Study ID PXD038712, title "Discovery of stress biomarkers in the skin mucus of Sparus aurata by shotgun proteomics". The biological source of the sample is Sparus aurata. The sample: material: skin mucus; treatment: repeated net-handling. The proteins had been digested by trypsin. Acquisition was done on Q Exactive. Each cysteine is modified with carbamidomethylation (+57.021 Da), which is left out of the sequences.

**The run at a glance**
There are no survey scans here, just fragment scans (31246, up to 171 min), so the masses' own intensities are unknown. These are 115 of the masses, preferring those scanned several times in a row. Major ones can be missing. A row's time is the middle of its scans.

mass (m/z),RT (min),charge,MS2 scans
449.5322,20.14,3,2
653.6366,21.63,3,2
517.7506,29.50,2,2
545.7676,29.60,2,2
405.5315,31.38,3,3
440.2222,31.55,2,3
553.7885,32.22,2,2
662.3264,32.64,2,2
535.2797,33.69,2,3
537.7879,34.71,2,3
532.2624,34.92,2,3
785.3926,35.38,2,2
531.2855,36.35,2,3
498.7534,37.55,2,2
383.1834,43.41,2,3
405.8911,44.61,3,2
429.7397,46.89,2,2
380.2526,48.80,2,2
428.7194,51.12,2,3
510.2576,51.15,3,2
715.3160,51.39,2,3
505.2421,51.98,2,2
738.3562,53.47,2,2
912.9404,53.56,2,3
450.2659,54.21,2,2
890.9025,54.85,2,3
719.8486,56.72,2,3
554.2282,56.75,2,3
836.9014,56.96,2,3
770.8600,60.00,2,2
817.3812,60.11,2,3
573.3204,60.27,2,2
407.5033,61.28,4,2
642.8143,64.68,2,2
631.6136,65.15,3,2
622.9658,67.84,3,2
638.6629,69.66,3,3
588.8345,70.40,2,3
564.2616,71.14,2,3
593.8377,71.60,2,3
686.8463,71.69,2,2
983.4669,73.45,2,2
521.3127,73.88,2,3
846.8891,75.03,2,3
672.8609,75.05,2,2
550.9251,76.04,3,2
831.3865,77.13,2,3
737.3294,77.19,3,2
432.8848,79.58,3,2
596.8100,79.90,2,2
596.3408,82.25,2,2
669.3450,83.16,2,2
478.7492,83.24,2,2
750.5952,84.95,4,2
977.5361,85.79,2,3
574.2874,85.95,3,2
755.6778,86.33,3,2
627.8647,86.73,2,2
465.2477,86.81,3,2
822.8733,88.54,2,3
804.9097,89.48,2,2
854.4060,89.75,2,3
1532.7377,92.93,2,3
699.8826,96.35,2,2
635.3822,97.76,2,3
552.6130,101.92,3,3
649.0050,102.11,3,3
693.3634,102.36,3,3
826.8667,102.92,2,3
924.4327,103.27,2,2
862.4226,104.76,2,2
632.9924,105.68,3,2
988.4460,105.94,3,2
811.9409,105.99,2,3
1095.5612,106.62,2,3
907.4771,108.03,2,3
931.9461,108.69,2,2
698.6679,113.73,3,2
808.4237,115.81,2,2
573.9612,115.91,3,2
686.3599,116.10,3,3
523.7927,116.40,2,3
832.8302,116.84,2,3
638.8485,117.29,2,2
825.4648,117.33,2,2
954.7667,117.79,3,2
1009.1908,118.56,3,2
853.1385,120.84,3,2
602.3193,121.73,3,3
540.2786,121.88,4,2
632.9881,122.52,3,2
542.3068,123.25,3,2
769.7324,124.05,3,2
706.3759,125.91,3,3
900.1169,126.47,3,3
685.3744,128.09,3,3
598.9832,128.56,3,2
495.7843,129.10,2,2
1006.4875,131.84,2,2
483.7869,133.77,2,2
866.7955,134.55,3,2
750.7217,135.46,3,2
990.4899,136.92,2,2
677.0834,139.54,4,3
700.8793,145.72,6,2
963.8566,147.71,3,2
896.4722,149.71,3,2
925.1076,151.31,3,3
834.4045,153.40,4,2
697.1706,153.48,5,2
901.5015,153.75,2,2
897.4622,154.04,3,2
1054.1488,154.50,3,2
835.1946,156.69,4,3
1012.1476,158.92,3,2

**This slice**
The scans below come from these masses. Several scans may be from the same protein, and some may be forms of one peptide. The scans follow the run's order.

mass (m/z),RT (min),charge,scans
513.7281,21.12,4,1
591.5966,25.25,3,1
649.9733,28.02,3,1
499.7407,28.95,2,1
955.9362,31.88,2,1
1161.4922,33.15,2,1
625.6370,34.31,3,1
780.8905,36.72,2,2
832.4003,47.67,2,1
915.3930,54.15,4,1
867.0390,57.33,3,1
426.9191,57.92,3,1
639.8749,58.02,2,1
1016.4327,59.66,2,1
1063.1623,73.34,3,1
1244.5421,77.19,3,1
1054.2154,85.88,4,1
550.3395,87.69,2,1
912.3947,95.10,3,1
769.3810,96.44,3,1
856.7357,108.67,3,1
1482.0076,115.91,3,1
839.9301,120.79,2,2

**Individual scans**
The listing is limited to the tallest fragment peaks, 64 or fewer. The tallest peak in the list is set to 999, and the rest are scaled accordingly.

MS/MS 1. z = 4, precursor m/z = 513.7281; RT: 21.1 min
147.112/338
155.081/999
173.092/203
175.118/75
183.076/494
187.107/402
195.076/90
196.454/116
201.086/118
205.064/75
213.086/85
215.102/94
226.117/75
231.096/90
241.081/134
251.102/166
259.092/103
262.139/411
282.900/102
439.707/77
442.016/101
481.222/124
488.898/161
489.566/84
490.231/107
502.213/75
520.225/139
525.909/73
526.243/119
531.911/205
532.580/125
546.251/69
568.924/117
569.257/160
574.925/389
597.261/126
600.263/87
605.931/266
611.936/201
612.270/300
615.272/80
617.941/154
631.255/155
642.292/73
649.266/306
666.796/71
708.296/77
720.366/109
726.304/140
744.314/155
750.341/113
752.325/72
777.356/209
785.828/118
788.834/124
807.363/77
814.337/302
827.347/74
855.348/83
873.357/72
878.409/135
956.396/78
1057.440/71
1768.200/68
Marked peaks: 147.112: y1, 173.092: a2, 183.076: b2-H2O, 201.086: b2, 213.086: int(ET-H2O), 231.096: int(ET), 241.081: int(EE-H2O), 259.092: int(EE), 262.139: y2, 439.707: y7^2+, 481.222: y8-H2O^2+, 488.898: y12^3+, 490.231: y8^2+, 502.213: y4-H2O, 520.225: y4, 531.911: y13^3+, 574.925: y14^3+, 617.941: y15^3+, 631.255: y5-H2O, 649.266: y5, 726.304: b6-H2O, 744.314: b6, 777.356: y6, 878.409: y7
Top hit: EAEEERAEETTKEEEDK
Estimated probability: 0.99

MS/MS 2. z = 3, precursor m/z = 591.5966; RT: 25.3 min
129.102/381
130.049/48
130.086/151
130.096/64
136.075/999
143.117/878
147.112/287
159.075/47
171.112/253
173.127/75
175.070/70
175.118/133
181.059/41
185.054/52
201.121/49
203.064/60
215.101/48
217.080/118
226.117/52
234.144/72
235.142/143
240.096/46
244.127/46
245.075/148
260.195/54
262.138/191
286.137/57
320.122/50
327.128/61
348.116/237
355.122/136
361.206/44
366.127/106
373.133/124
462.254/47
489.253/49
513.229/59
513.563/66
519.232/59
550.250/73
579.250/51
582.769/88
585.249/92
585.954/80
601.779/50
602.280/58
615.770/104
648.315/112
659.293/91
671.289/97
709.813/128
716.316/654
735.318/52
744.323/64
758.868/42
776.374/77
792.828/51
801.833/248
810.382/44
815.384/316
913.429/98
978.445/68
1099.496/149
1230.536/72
Marked peaks: 129.102: y1-H2O, 130.086: y1-NH3, 143.117: a2, 147.112: y1, 171.112: b2, 244.127: y2-H2O, 262.138: y2, 286.137: b3, 355.122: int(DEQ-H2O), 361.206: y3, 373.133: int(DEQ), 462.254: y4, 513.229: y9-NH3^2+, 550.250: y10^2+, 615.770: y11^2+, 648.315: y6, 671.289: y12-NH3^2+, 735.318: y13-H2O^2+, 744.323: y13^2+, 776.374: y7, 792.828: y14-H2O^2+, 801.833: y14^2+, 913.429: y8, 1099.496: y10, 1230.536: y11
Top hit: AVDEQMGEHQGETVDK
Estimated probability: 0.99

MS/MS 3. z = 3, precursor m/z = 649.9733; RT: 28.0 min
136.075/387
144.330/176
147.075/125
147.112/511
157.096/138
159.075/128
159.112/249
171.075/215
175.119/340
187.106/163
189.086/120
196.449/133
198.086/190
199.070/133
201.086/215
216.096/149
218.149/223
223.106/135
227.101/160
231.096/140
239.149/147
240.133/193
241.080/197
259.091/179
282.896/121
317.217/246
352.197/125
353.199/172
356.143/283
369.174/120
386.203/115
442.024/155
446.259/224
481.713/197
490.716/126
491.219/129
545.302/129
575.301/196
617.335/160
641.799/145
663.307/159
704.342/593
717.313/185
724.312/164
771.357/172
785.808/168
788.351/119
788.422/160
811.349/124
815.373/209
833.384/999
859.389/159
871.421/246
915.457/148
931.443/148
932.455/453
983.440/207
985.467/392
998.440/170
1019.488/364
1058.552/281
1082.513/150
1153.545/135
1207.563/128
Marked peaks: 147.112: y1, 159.112: y3^2+, 239.149: b2-H2O, 240.133: b2-NH3, 317.217: y3, 356.143: int(EPE), 369.174: b3-NH3, 386.203: b3, 446.259: y4, 575.301: y5, 704.342: y6, 724.312: b6-NH3, 811.349: b7-NH3, 815.373: y7-H2O, 833.384: y7, 932.455: y8, 998.440: b9-H2O, 1019.488: y9, 1207.563: y11
Top hit: QKEPEESTSVEEEEAVK
Estimated probability: 0.99

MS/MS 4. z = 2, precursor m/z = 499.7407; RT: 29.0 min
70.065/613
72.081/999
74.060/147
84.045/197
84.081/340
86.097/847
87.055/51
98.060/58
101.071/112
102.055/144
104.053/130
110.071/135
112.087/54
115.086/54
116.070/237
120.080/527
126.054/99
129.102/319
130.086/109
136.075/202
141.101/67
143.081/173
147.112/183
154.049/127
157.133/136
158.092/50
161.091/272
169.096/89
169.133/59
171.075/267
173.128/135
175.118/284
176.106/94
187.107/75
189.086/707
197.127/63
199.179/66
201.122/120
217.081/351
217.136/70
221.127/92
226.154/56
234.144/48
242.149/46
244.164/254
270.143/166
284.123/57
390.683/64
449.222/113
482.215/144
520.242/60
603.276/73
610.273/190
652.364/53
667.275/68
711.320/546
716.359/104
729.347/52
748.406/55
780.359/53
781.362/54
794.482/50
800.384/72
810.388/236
Marked peaks: 72.081: V immonium, 74.060: T immonium, 84.045: Q-NH3 immonium, 101.071: Q immonium, 112.087: R-NH3 immonium, 120.080: F immonium, 158.092: y1-NH3, 161.091: a2, 171.075: b2-H2O, 175.118: y1, 189.086: b2, 270.143: b3-H2O, 482.215: y3, 610.273: y4, 711.320: y5, 810.388: y6
Top hit: STVTQCFR
Estimated probability: 0.99

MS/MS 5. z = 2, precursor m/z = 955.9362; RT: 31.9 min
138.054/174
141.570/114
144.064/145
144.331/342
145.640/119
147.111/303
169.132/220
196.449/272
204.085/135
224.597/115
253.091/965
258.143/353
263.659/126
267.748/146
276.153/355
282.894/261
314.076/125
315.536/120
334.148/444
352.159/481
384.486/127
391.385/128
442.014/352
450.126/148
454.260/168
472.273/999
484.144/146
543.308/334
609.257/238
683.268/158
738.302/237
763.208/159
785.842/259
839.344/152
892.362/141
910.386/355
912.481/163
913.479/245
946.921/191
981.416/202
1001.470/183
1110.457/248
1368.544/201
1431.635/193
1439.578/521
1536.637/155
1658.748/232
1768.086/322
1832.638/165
Marked peaks: 147.111: y1, 253.091: b2, 258.143: y2-H2O, 276.153: y2, 334.148: b3-H2O, 352.159: b3, 454.260: y4-H2O, 472.273: y4, 543.308: y5, 609.257: b5, 738.302: b6, 839.344: b7, 892.362: b8-H2O, 910.386: b8, 946.921: p-H2O^2+, 981.416: b9, 1001.470: y9, 1110.457: b10, 1368.544: b12, 1431.635: y13, 1439.578: b13, 1536.637: b14, 1658.748: y15
Top hit: HDVQEETAAEEEAPVEK
Estimated probability: 0.99

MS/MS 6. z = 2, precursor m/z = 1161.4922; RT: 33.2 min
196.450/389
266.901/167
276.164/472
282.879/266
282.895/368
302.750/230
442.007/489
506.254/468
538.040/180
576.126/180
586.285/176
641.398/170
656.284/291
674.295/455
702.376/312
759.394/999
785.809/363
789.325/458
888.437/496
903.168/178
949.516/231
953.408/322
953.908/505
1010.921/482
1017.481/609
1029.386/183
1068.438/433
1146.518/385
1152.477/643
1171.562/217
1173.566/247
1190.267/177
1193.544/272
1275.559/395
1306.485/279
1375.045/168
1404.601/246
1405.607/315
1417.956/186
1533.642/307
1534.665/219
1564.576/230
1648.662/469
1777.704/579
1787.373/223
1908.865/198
Marked peaks: 276.164: y2, 506.254: y4, 656.284: b6-H2O, 674.295: b6, 702.376: y6, 759.394: y7, 789.325: b7, 888.437: y8, 953.408: y16^2+, 953.908: y16^2+ isotope, 1010.921: y17^2+, 1017.481: y9, 1029.386: b9-H2O, 1068.438: y18^2+, 1146.518: y10, 1152.477: p-H2O^2+, 1275.559: y11, 1404.601: y12, 1405.607: y12 isotope, 1533.642: y13, 1648.662: y14, 1777.704: y15
Top hit: SVDDKEDEEEEEEGPVTETR
Estimated probability: 0.99

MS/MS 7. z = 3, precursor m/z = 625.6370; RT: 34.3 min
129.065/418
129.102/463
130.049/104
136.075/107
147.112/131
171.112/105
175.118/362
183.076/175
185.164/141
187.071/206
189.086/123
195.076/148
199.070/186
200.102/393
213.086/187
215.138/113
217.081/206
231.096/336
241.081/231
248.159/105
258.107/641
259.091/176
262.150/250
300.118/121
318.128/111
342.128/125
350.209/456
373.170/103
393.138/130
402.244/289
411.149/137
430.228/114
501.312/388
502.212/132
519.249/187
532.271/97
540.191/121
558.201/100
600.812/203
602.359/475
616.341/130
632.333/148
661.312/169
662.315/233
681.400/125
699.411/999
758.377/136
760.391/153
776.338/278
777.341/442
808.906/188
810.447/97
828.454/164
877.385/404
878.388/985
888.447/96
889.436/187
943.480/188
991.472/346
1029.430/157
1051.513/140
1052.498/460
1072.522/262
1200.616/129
Marked peaks: 175.118: y1, 231.096: a2, 241.081: b2-H2O, 259.091: b2, 300.118: int(ETS-H2O), 318.128: int(ETS), 342.128: b3-H2O, 350.209: y6^2+, 373.170: int(KED), 402.244: y3, 501.312: y4, 502.212: int(KEDE), 558.201: b5-H2O, 600.812: y10^2+, 602.359: y5, 681.400: y6-H2O, 699.411: y6, 758.377: y13^2+, 808.906: y14^2+, 810.447: y7-H2O, 828.454: y7, 943.480: y8, 1029.430: b9-H2O, 1072.522: y9, 1200.616: y10
Top hit: EETSEVKEDEPTVQVR
Estimated probability: 0.99
Probably co-isolated: AGELTDEEVER (2+), giving 129.065: b2, 258.107: b3, 532.271: y4, 661.312: y5, 776.338: y6, 877.385: y7

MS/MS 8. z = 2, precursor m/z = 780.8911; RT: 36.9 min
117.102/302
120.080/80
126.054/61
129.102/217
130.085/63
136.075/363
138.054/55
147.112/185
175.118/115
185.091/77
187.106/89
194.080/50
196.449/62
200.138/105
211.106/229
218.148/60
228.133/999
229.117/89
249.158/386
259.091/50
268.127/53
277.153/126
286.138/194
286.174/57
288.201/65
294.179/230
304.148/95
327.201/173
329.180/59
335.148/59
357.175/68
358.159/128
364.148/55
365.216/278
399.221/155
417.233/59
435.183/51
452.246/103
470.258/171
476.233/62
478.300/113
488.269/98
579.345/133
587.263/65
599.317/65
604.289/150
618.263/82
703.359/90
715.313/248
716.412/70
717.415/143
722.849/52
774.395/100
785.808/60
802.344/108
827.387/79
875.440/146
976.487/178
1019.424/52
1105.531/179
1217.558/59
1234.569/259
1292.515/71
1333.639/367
Marked peaks: 129.102: y1-H2O, 130.085: y1-NH3, 147.112: y1, 200.138: a2, 211.106: b2-NH3, 218.148: y2, 228.133: b2, 229.117: int(VE), 259.091: int(EE), 327.201: b3, 329.180: y3-H2O, 357.175: int(QVE), 358.159: int(VEE), 476.233: y4, 587.263: y5-NH3, 604.289: y5, 703.359: y6, 774.395: y7, 875.440: y8, 976.487: y9, 1105.531: y10, 1234.569: y11, 1333.639: y12
Top hit: VQVEETTAVQEEAK
Estimated probability: 0.99

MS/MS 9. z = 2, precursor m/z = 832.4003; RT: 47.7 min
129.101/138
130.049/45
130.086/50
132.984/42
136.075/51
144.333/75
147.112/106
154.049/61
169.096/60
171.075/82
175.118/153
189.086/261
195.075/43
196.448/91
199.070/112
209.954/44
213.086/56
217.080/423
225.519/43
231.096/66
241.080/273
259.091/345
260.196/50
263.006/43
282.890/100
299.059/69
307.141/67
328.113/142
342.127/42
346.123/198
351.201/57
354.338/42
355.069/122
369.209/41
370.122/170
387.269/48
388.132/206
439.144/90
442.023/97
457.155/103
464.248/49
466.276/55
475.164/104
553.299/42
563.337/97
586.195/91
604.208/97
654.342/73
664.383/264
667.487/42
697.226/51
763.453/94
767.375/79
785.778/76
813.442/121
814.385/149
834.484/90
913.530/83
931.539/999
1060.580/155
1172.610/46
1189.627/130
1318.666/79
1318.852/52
Marked peaks: 129.101: y1-H2O, 130.086: y1-NH3, 147.112: y1, 169.096: int(PA), 189.086: a2, 199.070: b2-H2O, 217.080: b2, 231.096: int(EE-CO), 241.080: int(EE-H2O), 259.091: int(EE), 260.196: y2, 328.113: b3-H2O, 346.123: b3, 369.209: int(PAVT), 370.122: int(EEE-H2O), 388.132: int(EEE), 457.155: b4-H2O, 466.276: y9^2+, 475.164: b4, 563.337: y5, 586.195: b5-H2O, 604.208: b5, 664.383: y6, 763.453: y7, 834.484: y8, 913.530: y9-H2O, 931.539: y9, 1060.580: y10, 1172.610: y11-NH3, 1189.627: y11, 1318.666: y12
Top hit: SEEEEEPAVTTTTLK
Estimated probability: 0.99

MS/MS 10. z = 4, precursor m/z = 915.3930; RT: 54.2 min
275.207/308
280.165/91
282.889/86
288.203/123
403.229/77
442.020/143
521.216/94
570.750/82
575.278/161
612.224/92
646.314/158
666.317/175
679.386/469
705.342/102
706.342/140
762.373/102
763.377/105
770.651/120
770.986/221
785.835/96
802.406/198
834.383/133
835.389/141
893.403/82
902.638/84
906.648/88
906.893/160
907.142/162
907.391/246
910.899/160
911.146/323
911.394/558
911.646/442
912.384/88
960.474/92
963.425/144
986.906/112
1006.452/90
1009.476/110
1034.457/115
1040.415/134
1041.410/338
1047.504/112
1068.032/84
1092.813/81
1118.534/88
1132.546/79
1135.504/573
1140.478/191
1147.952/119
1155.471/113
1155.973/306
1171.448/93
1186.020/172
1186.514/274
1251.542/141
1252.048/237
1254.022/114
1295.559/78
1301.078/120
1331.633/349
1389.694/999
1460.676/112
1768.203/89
Marked peaks: 275.207: y2, 521.216: b9-NH3^2+, 570.750: b10-NH3^2+, 612.224: b5-H2O, 666.317: y12^2+, 705.342: y6, 834.383: y7, 835.389: y7 isotope, 910.899: p-H2O^4+, 911.146: p-NH3^4+, 911.394: b8-H2O, 963.425: y8, 986.906: b17-H2O^2+, 1006.452: y18^2+, 1034.457: y9, 1040.415: b9-H2O, 1041.410: b9-NH3, 1135.504: y10, 1140.478: b10-NH3, 1155.471: b20-H2O^2+, 1155.973: b20-NH3^2+, 1186.020: y21^2+, 1186.514: y21^2+ isotope, 1251.542: y22^2+, 1252.048: y22^2+ isotope, 1254.022: b22-NH3^2+, 1301.078: y23^2+, 1331.633: y12, 1460.676: y13
Top hit: QQEEDNKGEVMTEEEVDHAEPVTAEEEEGDKK
Estimated probability: 0.90

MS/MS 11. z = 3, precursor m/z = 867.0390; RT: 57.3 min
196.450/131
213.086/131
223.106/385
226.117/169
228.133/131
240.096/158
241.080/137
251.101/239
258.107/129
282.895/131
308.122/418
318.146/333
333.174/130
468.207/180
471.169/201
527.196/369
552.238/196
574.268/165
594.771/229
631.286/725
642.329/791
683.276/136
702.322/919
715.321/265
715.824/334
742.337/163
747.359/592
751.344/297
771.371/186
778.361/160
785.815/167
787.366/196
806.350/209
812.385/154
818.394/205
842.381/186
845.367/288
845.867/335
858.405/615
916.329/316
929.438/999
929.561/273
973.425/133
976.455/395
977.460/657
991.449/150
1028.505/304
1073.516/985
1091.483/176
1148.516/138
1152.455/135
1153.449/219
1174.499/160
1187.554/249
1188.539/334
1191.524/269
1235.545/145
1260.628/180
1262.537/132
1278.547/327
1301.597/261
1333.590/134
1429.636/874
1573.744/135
Marked peaks: 240.096: b2-H2O, 241.080: b2-NH3, 258.107: b2, 333.174: y3, 471.169: b4-NH3, 527.196: b9-H2O^2+, 594.771: y11^2+, 715.321: y14^2+, 715.824: y14^2+ isotope, 806.350: y7, 916.329: b8-H2O, 976.455: y9, 1091.483: y10, 1152.455: b10-H2O, 1153.449: b10-NH3, 1188.539: y11, 1429.636: y14
Top hit: QEETMADEHVPGSPDGIENTEGEK
Estimated probability: 0.90
Probably co-isolated: APQVDLHSEPPSADGAVASEPNAGQR (3+), giving 642.329: y6, 771.371: y7, 858.405: y8, 929.438: y9, 977.460: b9, 1028.505: y10

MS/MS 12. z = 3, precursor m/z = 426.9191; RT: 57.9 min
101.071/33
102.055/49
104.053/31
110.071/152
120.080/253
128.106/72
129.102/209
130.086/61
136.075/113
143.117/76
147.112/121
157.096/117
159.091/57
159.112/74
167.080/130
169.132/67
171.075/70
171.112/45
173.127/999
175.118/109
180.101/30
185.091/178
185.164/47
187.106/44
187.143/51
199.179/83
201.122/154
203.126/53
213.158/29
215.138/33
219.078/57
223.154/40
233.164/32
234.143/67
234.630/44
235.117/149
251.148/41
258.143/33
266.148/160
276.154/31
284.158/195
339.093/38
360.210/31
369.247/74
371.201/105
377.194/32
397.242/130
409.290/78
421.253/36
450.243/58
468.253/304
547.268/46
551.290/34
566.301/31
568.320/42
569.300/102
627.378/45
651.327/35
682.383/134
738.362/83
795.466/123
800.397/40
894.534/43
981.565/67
Marked peaks: 110.071: H immonium, 129.102: y1-H2O, 130.086: y1-NH3, 147.112: y1, 157.096: int(PS-CO), 159.112: int(SV-CO), 167.080: int(PS-H2O), 173.127: a2, 185.091: int(PS), 185.164: int(VI-CO), 187.106: int(SV), 187.143: int(IT-CO), 201.122: b2, 213.158: int(VI), 215.138: int(IT), 234.143: y2, 234.630: y4^2+, 235.117: int(PH), 266.148: int(PSV-H2O), 284.158: int(PSV), 360.210: y10^3+, 371.201: y3, 397.242: int(IPSV), 450.243: y4-H2O, 468.253: y4, 551.290: y5-H2O, 569.300: y5, 682.383: y6, 795.466: y7, 894.534: y8, 981.565: y9
Top hit: SIPSVIITPHSK
Estimated probability: 0.99

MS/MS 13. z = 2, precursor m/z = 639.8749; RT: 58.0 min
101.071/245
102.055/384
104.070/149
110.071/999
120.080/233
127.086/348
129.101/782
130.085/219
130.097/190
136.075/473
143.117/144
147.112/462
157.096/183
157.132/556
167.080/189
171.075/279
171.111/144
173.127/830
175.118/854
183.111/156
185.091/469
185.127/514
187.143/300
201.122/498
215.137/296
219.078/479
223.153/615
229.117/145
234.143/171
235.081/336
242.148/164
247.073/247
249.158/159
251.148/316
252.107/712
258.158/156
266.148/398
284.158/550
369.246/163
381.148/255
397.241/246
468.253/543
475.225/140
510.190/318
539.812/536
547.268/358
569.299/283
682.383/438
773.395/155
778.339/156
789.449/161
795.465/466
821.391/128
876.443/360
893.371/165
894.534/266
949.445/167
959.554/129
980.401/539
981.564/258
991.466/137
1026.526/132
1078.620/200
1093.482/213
The same neutral mass as scan 12, in a different charge state and at about the same time. Shared peaks include that scan's y1, y2, y4, y5, y6, y7, y8 and y9.
Marked peaks: 110.071: H immonium, 129.101: y1-H2O, 130.085: y1-NH3, 147.112: y1, 173.127: a2, 183.111: b2-H2O, 201.122: b2, 234.143: y2, 266.148: int(PSV-H2O), 284.158: int(PSV), 397.241: int(IPSV), 468.253: y4, 539.812: y10^2+, 569.299: y5, 682.383: y6, 795.465: y7, 894.534: y8, 981.564: y9, 1078.620: y10
Top hit: SIPSVIITPHSK
Estimated probability: 0.99

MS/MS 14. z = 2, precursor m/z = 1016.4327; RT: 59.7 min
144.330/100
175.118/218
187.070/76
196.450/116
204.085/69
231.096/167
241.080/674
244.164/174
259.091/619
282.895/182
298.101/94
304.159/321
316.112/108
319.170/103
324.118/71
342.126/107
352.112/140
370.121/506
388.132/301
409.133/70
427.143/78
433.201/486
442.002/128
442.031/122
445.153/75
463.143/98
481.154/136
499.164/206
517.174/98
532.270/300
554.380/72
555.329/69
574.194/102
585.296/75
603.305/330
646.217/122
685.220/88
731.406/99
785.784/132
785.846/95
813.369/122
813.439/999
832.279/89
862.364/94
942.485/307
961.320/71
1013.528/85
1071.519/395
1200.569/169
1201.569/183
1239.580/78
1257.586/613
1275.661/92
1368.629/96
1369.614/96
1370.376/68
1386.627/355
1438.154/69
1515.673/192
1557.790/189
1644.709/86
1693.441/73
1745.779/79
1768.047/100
Marked peaks: 175.118: y1, 187.070: int(EG), 231.096: a2, 241.080: b2-H2O, 259.091: b2, 298.101: int(EEG-H2O), 304.159: y2, 316.112: int(EEG), 370.121: b3-H2O, 388.132: b3, 433.201: y3, 445.153: int(EEEG), 499.164: b4-H2O, 517.174: b4, 532.270: y4, 585.296: y5-H2O, 603.305: y5, 646.217: b5, 813.439: y7, 832.279: b7, 942.485: y8, 961.320: b8, 1071.519: y9, 1200.569: y10, 1201.569: y10 isotope, 1239.580: y11-H2O, 1257.586: y11, 1368.629: y12-H2O, 1369.614: y12-NH3, 1386.627: y12, 1515.673: y13, 1644.709: y14
Top hit: EEEEEEGEEEPLAVEER
Estimated probability: 0.99

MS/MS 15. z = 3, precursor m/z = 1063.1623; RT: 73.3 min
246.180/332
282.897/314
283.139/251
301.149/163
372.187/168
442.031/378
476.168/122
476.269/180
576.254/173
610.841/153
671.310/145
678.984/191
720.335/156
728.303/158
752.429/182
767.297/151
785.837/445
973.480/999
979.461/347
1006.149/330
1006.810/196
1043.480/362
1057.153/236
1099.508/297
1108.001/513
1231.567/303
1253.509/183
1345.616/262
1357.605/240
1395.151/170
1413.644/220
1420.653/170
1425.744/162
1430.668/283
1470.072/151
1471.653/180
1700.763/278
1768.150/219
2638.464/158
Marked peaks: 246.180: y2, 476.269: y4, 671.310: y12-H2O^2+, 720.335: y6, 973.480: y9, 1043.480: b19^2+, 1057.153: p-H2O^3+, 1108.001: b20^2+, 1231.567: y11, 1413.644: b13, 1471.653: b27^2+, 1700.763: b16
Top hit: GDGVAVEELREEEGTEKQEEPGVEDTEVK
Estimated probability: 0.90

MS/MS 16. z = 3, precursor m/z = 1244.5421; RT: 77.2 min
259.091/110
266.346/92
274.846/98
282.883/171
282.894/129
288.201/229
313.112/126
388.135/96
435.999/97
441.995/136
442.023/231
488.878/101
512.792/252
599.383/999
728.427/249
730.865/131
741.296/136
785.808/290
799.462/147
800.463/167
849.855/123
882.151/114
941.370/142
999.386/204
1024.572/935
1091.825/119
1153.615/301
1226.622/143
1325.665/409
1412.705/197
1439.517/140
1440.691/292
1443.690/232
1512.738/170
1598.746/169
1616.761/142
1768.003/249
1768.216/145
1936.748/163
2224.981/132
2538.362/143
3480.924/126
Marked peaks: 259.091: int(EE), 288.201: y2, 388.135: int(EEE), 512.792: y9^2+, 599.383: y5, 728.427: y6, 741.296: b6-NH3, 799.462: y7, 800.463: y7 isotope, 999.386: b8-NH3, 1024.572: y9, 1153.615: y10, 1325.665: y12, 1440.691: y13, 1598.746: y15
Top hit: QQDKEEEEEEEAAGASEENSADGDEPQAEPTILR with an M+1 precursor
Estimated probability: 0.85

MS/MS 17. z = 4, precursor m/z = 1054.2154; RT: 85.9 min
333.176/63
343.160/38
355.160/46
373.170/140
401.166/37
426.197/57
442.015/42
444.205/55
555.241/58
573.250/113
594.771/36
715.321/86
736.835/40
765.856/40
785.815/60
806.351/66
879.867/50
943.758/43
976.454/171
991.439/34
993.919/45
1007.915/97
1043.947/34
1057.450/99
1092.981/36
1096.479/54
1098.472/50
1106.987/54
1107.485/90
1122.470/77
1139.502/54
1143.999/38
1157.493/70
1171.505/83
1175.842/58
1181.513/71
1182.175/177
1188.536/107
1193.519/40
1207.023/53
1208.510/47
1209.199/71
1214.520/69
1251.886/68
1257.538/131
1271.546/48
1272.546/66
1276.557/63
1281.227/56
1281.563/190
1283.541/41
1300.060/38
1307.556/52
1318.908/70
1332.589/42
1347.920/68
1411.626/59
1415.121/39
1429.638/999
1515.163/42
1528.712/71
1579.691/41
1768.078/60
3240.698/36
Compared with scan 11, this peptide measures about 1614.74 Da heavier. Recurring here: that scan's y3, y7, y9, y11, y11^2+, y14 and y14^2+.
Marked peaks: 333.176: y3, 343.160: int(AAEA), 355.160: b4-H2O, 373.170: b4, 401.166: int(AEAE), 426.197: b5-H2O, 444.205: b5, 555.241: b6-H2O, 573.250: b6, 594.771: y11^2+, 715.321: y14^2+, 806.351: y7, 976.454: y9, 1098.472: y21-NH3^2+, 1106.987: y21^2+, 1107.485: y21^2+ isotope, 1143.999: b21-H2O^2+, 1171.505: y22^2+, 1181.513: y32^3+, 1188.536: y11, 1257.538: y34^3+, 1281.227: y35^3+, 1281.563: y35^3+ isotope, 1300.060: y24^2+, 1332.589: y13, 1347.920: y37^3+, 1411.626: y14-H2O, 1429.638: y14, 1528.712: y15
Top hit: TAAEAEVEQQEEATKQEETMADEHVPGSPDGIENTEGEK
Estimated probability: 0.90

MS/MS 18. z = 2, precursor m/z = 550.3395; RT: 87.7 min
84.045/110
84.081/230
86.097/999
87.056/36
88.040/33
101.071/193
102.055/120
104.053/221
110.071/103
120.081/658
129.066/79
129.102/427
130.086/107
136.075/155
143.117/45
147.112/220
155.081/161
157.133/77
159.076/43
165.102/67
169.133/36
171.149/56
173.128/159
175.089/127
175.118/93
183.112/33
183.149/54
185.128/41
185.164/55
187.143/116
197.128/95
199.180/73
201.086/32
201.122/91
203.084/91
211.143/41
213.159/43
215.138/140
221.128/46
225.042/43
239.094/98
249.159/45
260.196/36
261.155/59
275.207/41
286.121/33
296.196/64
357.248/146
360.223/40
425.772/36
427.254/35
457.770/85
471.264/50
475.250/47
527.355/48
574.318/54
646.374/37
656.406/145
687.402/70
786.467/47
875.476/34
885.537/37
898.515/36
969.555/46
Marked peaks: 84.081: K-NH3 immonium, 86.097: L/I immonium, 87.056: N immonium, 88.040: D immonium, 129.102: y1-H2O, 130.086: y1-NH3, 147.112: y1, 187.143: a2, 197.128: b2-H2O, 215.138: b2, 261.155: y2, 296.196: b3-H2O, 360.223: y3, 427.254: int(VLVD), 475.250: y4, 574.318: y5, 687.402: y6, 786.467: y7, 885.537: y8, 969.555: y9-NH3
Top hit: LTVVLVDVNK
Estimated probability: 0.99

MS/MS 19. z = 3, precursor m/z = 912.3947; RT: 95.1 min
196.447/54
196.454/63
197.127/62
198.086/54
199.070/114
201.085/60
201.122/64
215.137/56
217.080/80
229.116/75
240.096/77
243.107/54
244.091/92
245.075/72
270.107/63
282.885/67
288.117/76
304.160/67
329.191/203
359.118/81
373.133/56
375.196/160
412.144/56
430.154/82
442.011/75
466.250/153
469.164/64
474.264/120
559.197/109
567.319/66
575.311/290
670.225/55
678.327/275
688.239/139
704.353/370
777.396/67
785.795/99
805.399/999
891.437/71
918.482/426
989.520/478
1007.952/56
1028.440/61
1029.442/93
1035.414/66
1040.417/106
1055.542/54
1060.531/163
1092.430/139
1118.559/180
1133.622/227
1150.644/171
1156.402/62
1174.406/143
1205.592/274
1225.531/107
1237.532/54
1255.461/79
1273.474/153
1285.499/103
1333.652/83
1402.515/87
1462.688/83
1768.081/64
Marked peaks: 197.127: int(IT-H2O), 199.070: int(SE-H2O), 201.085: int(AE), 201.122: int(TV), 215.137: int(IT), 217.080: int(SE), 229.116: int(EV), 243.107: int(GGQ), 244.091: b3, 245.075: int(ED), 270.107: int(SEA-H2O), 288.117: int(SEA), 304.160: y2, 359.118: b4, 373.133: int(QDE), 375.196: y3, 412.144: b5-H2O, 430.154: b5, 474.264: y4, 559.197: b6, 575.311: y5, 670.225: b7-H2O, 688.239: b7, 704.353: y6, 805.399: y7, 918.482: y8, 989.520: y9, 1118.559: y10, 1156.402: b12-H2O, 1174.406: b12, 1205.592: y11, 1237.532: y23-H2O^2+, 1255.461: b13-H2O, 1273.474: b13, 1333.652: y12, 1402.515: b14, 1462.688: y13
Top hit: GGEDAEEGGQDEVEQSEAITETVAER
Estimated probability: 0.99

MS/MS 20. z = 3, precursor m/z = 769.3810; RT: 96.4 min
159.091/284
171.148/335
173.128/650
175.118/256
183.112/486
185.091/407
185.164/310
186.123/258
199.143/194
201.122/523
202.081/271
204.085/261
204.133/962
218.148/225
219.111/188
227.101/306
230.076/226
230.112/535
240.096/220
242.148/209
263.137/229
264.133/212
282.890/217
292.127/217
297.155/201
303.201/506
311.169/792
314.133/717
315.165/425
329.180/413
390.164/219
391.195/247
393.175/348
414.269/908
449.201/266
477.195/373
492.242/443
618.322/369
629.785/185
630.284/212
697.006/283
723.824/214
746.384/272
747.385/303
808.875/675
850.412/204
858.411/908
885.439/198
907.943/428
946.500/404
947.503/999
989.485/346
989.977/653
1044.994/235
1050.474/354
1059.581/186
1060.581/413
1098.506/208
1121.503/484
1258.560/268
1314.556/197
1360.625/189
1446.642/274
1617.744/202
Marked peaks: 159.091: W immonium, 171.148: int(VV-CO), 173.128: a2, 183.112: b2-H2O, 186.123: y2-H2O, 199.143: int(VV), 201.122: b2, 204.133: y2, 230.112: int(TQ), 263.137: int(YV), 264.133: int(QY-CO), 292.127: int(QY), 303.201: y3, 311.169: b3-H2O, 329.180: b3, 391.195: int(QYV), 393.175: int(TQY), 492.242: b4, 618.322: y5, 629.785: y11^2+, 630.284: y11^2+ isotope, 723.824: y13^2+, 808.875: y15^2+, 858.411: y16^2+, 907.943: y17^2+, 1044.994: y19-NH3^2+, 1050.474: y9, 1121.503: y10, 1258.560: y11, 1446.642: y13
Top hit: VTQYVVGLSTHATSEDWEVGK
Estimated probability: 0.99

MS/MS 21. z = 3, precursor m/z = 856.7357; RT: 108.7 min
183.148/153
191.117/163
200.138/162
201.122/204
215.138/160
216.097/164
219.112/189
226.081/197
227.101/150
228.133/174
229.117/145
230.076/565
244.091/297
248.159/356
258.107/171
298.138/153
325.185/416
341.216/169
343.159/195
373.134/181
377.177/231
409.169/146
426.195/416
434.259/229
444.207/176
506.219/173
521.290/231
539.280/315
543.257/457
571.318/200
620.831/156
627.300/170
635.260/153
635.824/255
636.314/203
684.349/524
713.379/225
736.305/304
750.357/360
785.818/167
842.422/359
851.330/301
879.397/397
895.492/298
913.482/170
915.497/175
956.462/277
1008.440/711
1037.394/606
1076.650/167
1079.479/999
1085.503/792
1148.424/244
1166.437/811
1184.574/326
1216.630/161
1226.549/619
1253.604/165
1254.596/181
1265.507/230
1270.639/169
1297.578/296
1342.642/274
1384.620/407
Marked peaks: 191.117: int(AF-CO), 201.122: int(VT), 216.097: int(NE-CO), 219.112: int(AF), 226.081: int(NE-H2O), 229.117: int(EV), 230.076: int(ND), 244.091: int(NE), 248.159: y2, 325.185: b3-NH3, 343.159: int(VNE), 373.134: int(NEE), 434.259: y4, 521.290: y5, 543.257: b9^2+, 627.300: b11-H2O^2+, 636.314: y6, 713.379: b6, 750.357: y7, 842.422: b7, 879.397: y8, 956.462: b8, 1008.440: y9, 1079.479: y10, 1085.503: b9, 1184.574: b10, 1226.549: y11, 1253.604: b11-H2O, 1254.596: b11-H2O isotope, 1297.578: y12, 1342.642: b12, 1384.620: y13
Top hit: KVNEELENEVSAFAEENDSSVTK
Estimated probability: 0.99

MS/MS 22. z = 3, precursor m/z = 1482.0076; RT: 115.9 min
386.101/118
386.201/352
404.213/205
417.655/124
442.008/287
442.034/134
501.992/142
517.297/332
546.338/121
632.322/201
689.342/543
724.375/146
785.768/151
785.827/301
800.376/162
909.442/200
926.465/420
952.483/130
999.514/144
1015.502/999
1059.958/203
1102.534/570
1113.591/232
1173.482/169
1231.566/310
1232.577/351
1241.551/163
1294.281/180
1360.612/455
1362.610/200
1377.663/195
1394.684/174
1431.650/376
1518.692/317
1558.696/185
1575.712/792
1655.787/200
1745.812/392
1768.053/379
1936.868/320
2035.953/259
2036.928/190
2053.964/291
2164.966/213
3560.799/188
Marked peaks: 386.201: y3-H2O, 404.213: y3, 517.297: y4, 632.322: y5, 689.342: y6, 800.376: y7-NH3, 909.442: b8-NH3, 926.465: b8, 1015.502: y9, 1102.534: y10, 1231.566: y11, 1232.577: y11 isotope, 1360.612: y12, 1377.663: b12-NH3, 1394.684: b12, 1431.650: y13, 1518.692: y14, 1575.712: y15, 1745.812: y17, 1936.868: b17-NH3, 2035.953: b18-NH3, 2164.966: b19-NH3
Top hit: QLQEDVGRPEELTEEAEVEEEEEGLGSAEESPTQGDIEQK with an M+1 precursor
Estimated probability: 0.90

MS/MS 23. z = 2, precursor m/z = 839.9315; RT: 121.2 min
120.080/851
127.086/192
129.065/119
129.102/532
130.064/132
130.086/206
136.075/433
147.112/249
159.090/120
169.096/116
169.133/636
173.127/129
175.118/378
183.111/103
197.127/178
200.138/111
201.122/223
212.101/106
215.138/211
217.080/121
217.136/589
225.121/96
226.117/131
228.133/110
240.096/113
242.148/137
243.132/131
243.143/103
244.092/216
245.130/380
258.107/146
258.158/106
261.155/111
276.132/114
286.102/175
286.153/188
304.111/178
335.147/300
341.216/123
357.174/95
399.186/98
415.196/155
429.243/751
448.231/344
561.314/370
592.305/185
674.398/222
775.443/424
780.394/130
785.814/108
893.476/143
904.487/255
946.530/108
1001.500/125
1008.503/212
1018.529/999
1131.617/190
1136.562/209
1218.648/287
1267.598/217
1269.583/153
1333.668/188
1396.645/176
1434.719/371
Marked peaks: 175.118: y1, 217.136: a2, 245.130: b2, 286.102: int(TDS-H2O), 304.111: int(TDS), 335.147: y2, 357.174: int(INE), 448.231: y3, 561.314: y4, 674.398: y5, 775.443: y6, 904.487: y7, 1001.500: y8-NH3, 1018.529: y8, 1131.617: y9, 1218.648: y10, 1333.668: y11, 1434.719: y12
Top hit: LMTDSINETILLCR
Estimated probability: 0.99

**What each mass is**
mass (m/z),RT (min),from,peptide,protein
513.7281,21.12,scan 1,EAEEERAEETTKEEEDK,Trichohyalin-like (A0A671TIU8)
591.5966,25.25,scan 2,AVDEQMGEHQGETVDK,Trichohyalin-like (A0A671TIU8)
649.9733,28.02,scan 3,QKEPEESTSVEEEEAVK,Trichohyalin-like (A0A671TIU8)
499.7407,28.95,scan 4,STVTQCFR,NARS1
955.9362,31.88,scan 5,HDVQEETAAEEEAPVEK,Trichohyalin-like (A0A671TIU8)
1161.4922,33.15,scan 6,SVDDKEDEEEEEEGPVTETR,Trichohyalin-like (A0A671TIU8)
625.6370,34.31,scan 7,EETSEVKEDEPTVQVR,Trichohyalin-like (A0A671TIU8)
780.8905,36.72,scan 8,VQVEETTAVQEEAK,Trichohyalin-like (A0A671TIU8)
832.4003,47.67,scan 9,SEEEEEPAVTTTTLK,Trichohyalin-like (A0A671TIU8)
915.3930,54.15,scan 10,QQEEDNKGEVMTEEEVDHAEPVTAEEEEGDKK,Trichohyalin-like (A0A671TIU8)
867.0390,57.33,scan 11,QEETMADEHVPGSPDGIENTEGEK,Trichohyalin-like (A0A671TIU8)
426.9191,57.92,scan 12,SIPSVIITPHSK,Trichohyalin-like (A0A671TIU8)
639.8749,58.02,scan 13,SIPSVIITPHSK,Trichohyalin-like (A0A671TIU8)
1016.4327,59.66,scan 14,EEEEEEGEEEPLAVEER,Trichohyalin-like (A0A671TIU8)
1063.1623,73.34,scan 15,GDGVAVEELREEEGTEKQEEPGVEDTEVK,Trichohyalin-like (A0A671TIU8)
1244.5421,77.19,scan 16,QQDKEEEEEEEAAGASEENSADGDEPQAEPTILR with an M+1 precursor,Trichohyalin-like (A0A671TIU8)
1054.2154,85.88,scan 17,TAAEAEVEQQEEATKQEETMADEHVPGSPDGIENTEGEK,Trichohyalin-like (A0A671TIU8)
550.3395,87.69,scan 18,LTVVLVDVNK,Trichohyalin-like (A0A671TIU8)
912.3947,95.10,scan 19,GGEDAEEGGQDEVEQSEAITETVAER,Trichohyalin-like (A0A671TIU8)
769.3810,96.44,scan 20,VTQYVVGLSTHATSEDWEVGK,Trichohyalin-like (A0A671TIU8)
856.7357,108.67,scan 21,KVNEELENEVSAFAEENDSSVTK,Trichohyalin-like (A0A671TIU8)
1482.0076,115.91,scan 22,QLQEDVGRPEELTEEAEVEEEEEGLGSAEESPTQGDIEQK with an M+1 precursor,Trichohyalin-like (A0A671TIU8)
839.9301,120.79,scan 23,LMTDSINETILLCR,NARS1

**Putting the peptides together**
- Scans 1, 2, 3, 5, 6, 7, 8, 9, 10, 11, 12, 13, 14, 15, 16, 17, 18, 19, 20, 21 and 22: 20 peptides of Trichohyalin-like (LOC115580185, A0A671TIU8). These scans cover residues 505-525, 585-607, 628-656, 677-692, 889-920, 966-980, 1094-1103, 1106-1122, 1159-1195, 1225-1240, 1271-1287, 1562-1578, 1611-1636, 1678-1711, 1723-1762, 1878-1916, 2235-2248 and 2689-2700 of its 2747 residues.
- Scans 4 and 23: 2 peptides of Asparagine--tRNA ligase, cytoplasmic (NARS1, A0A671V3Q9). These scans cover residues 261-268 and 437-450 of its 559 residues.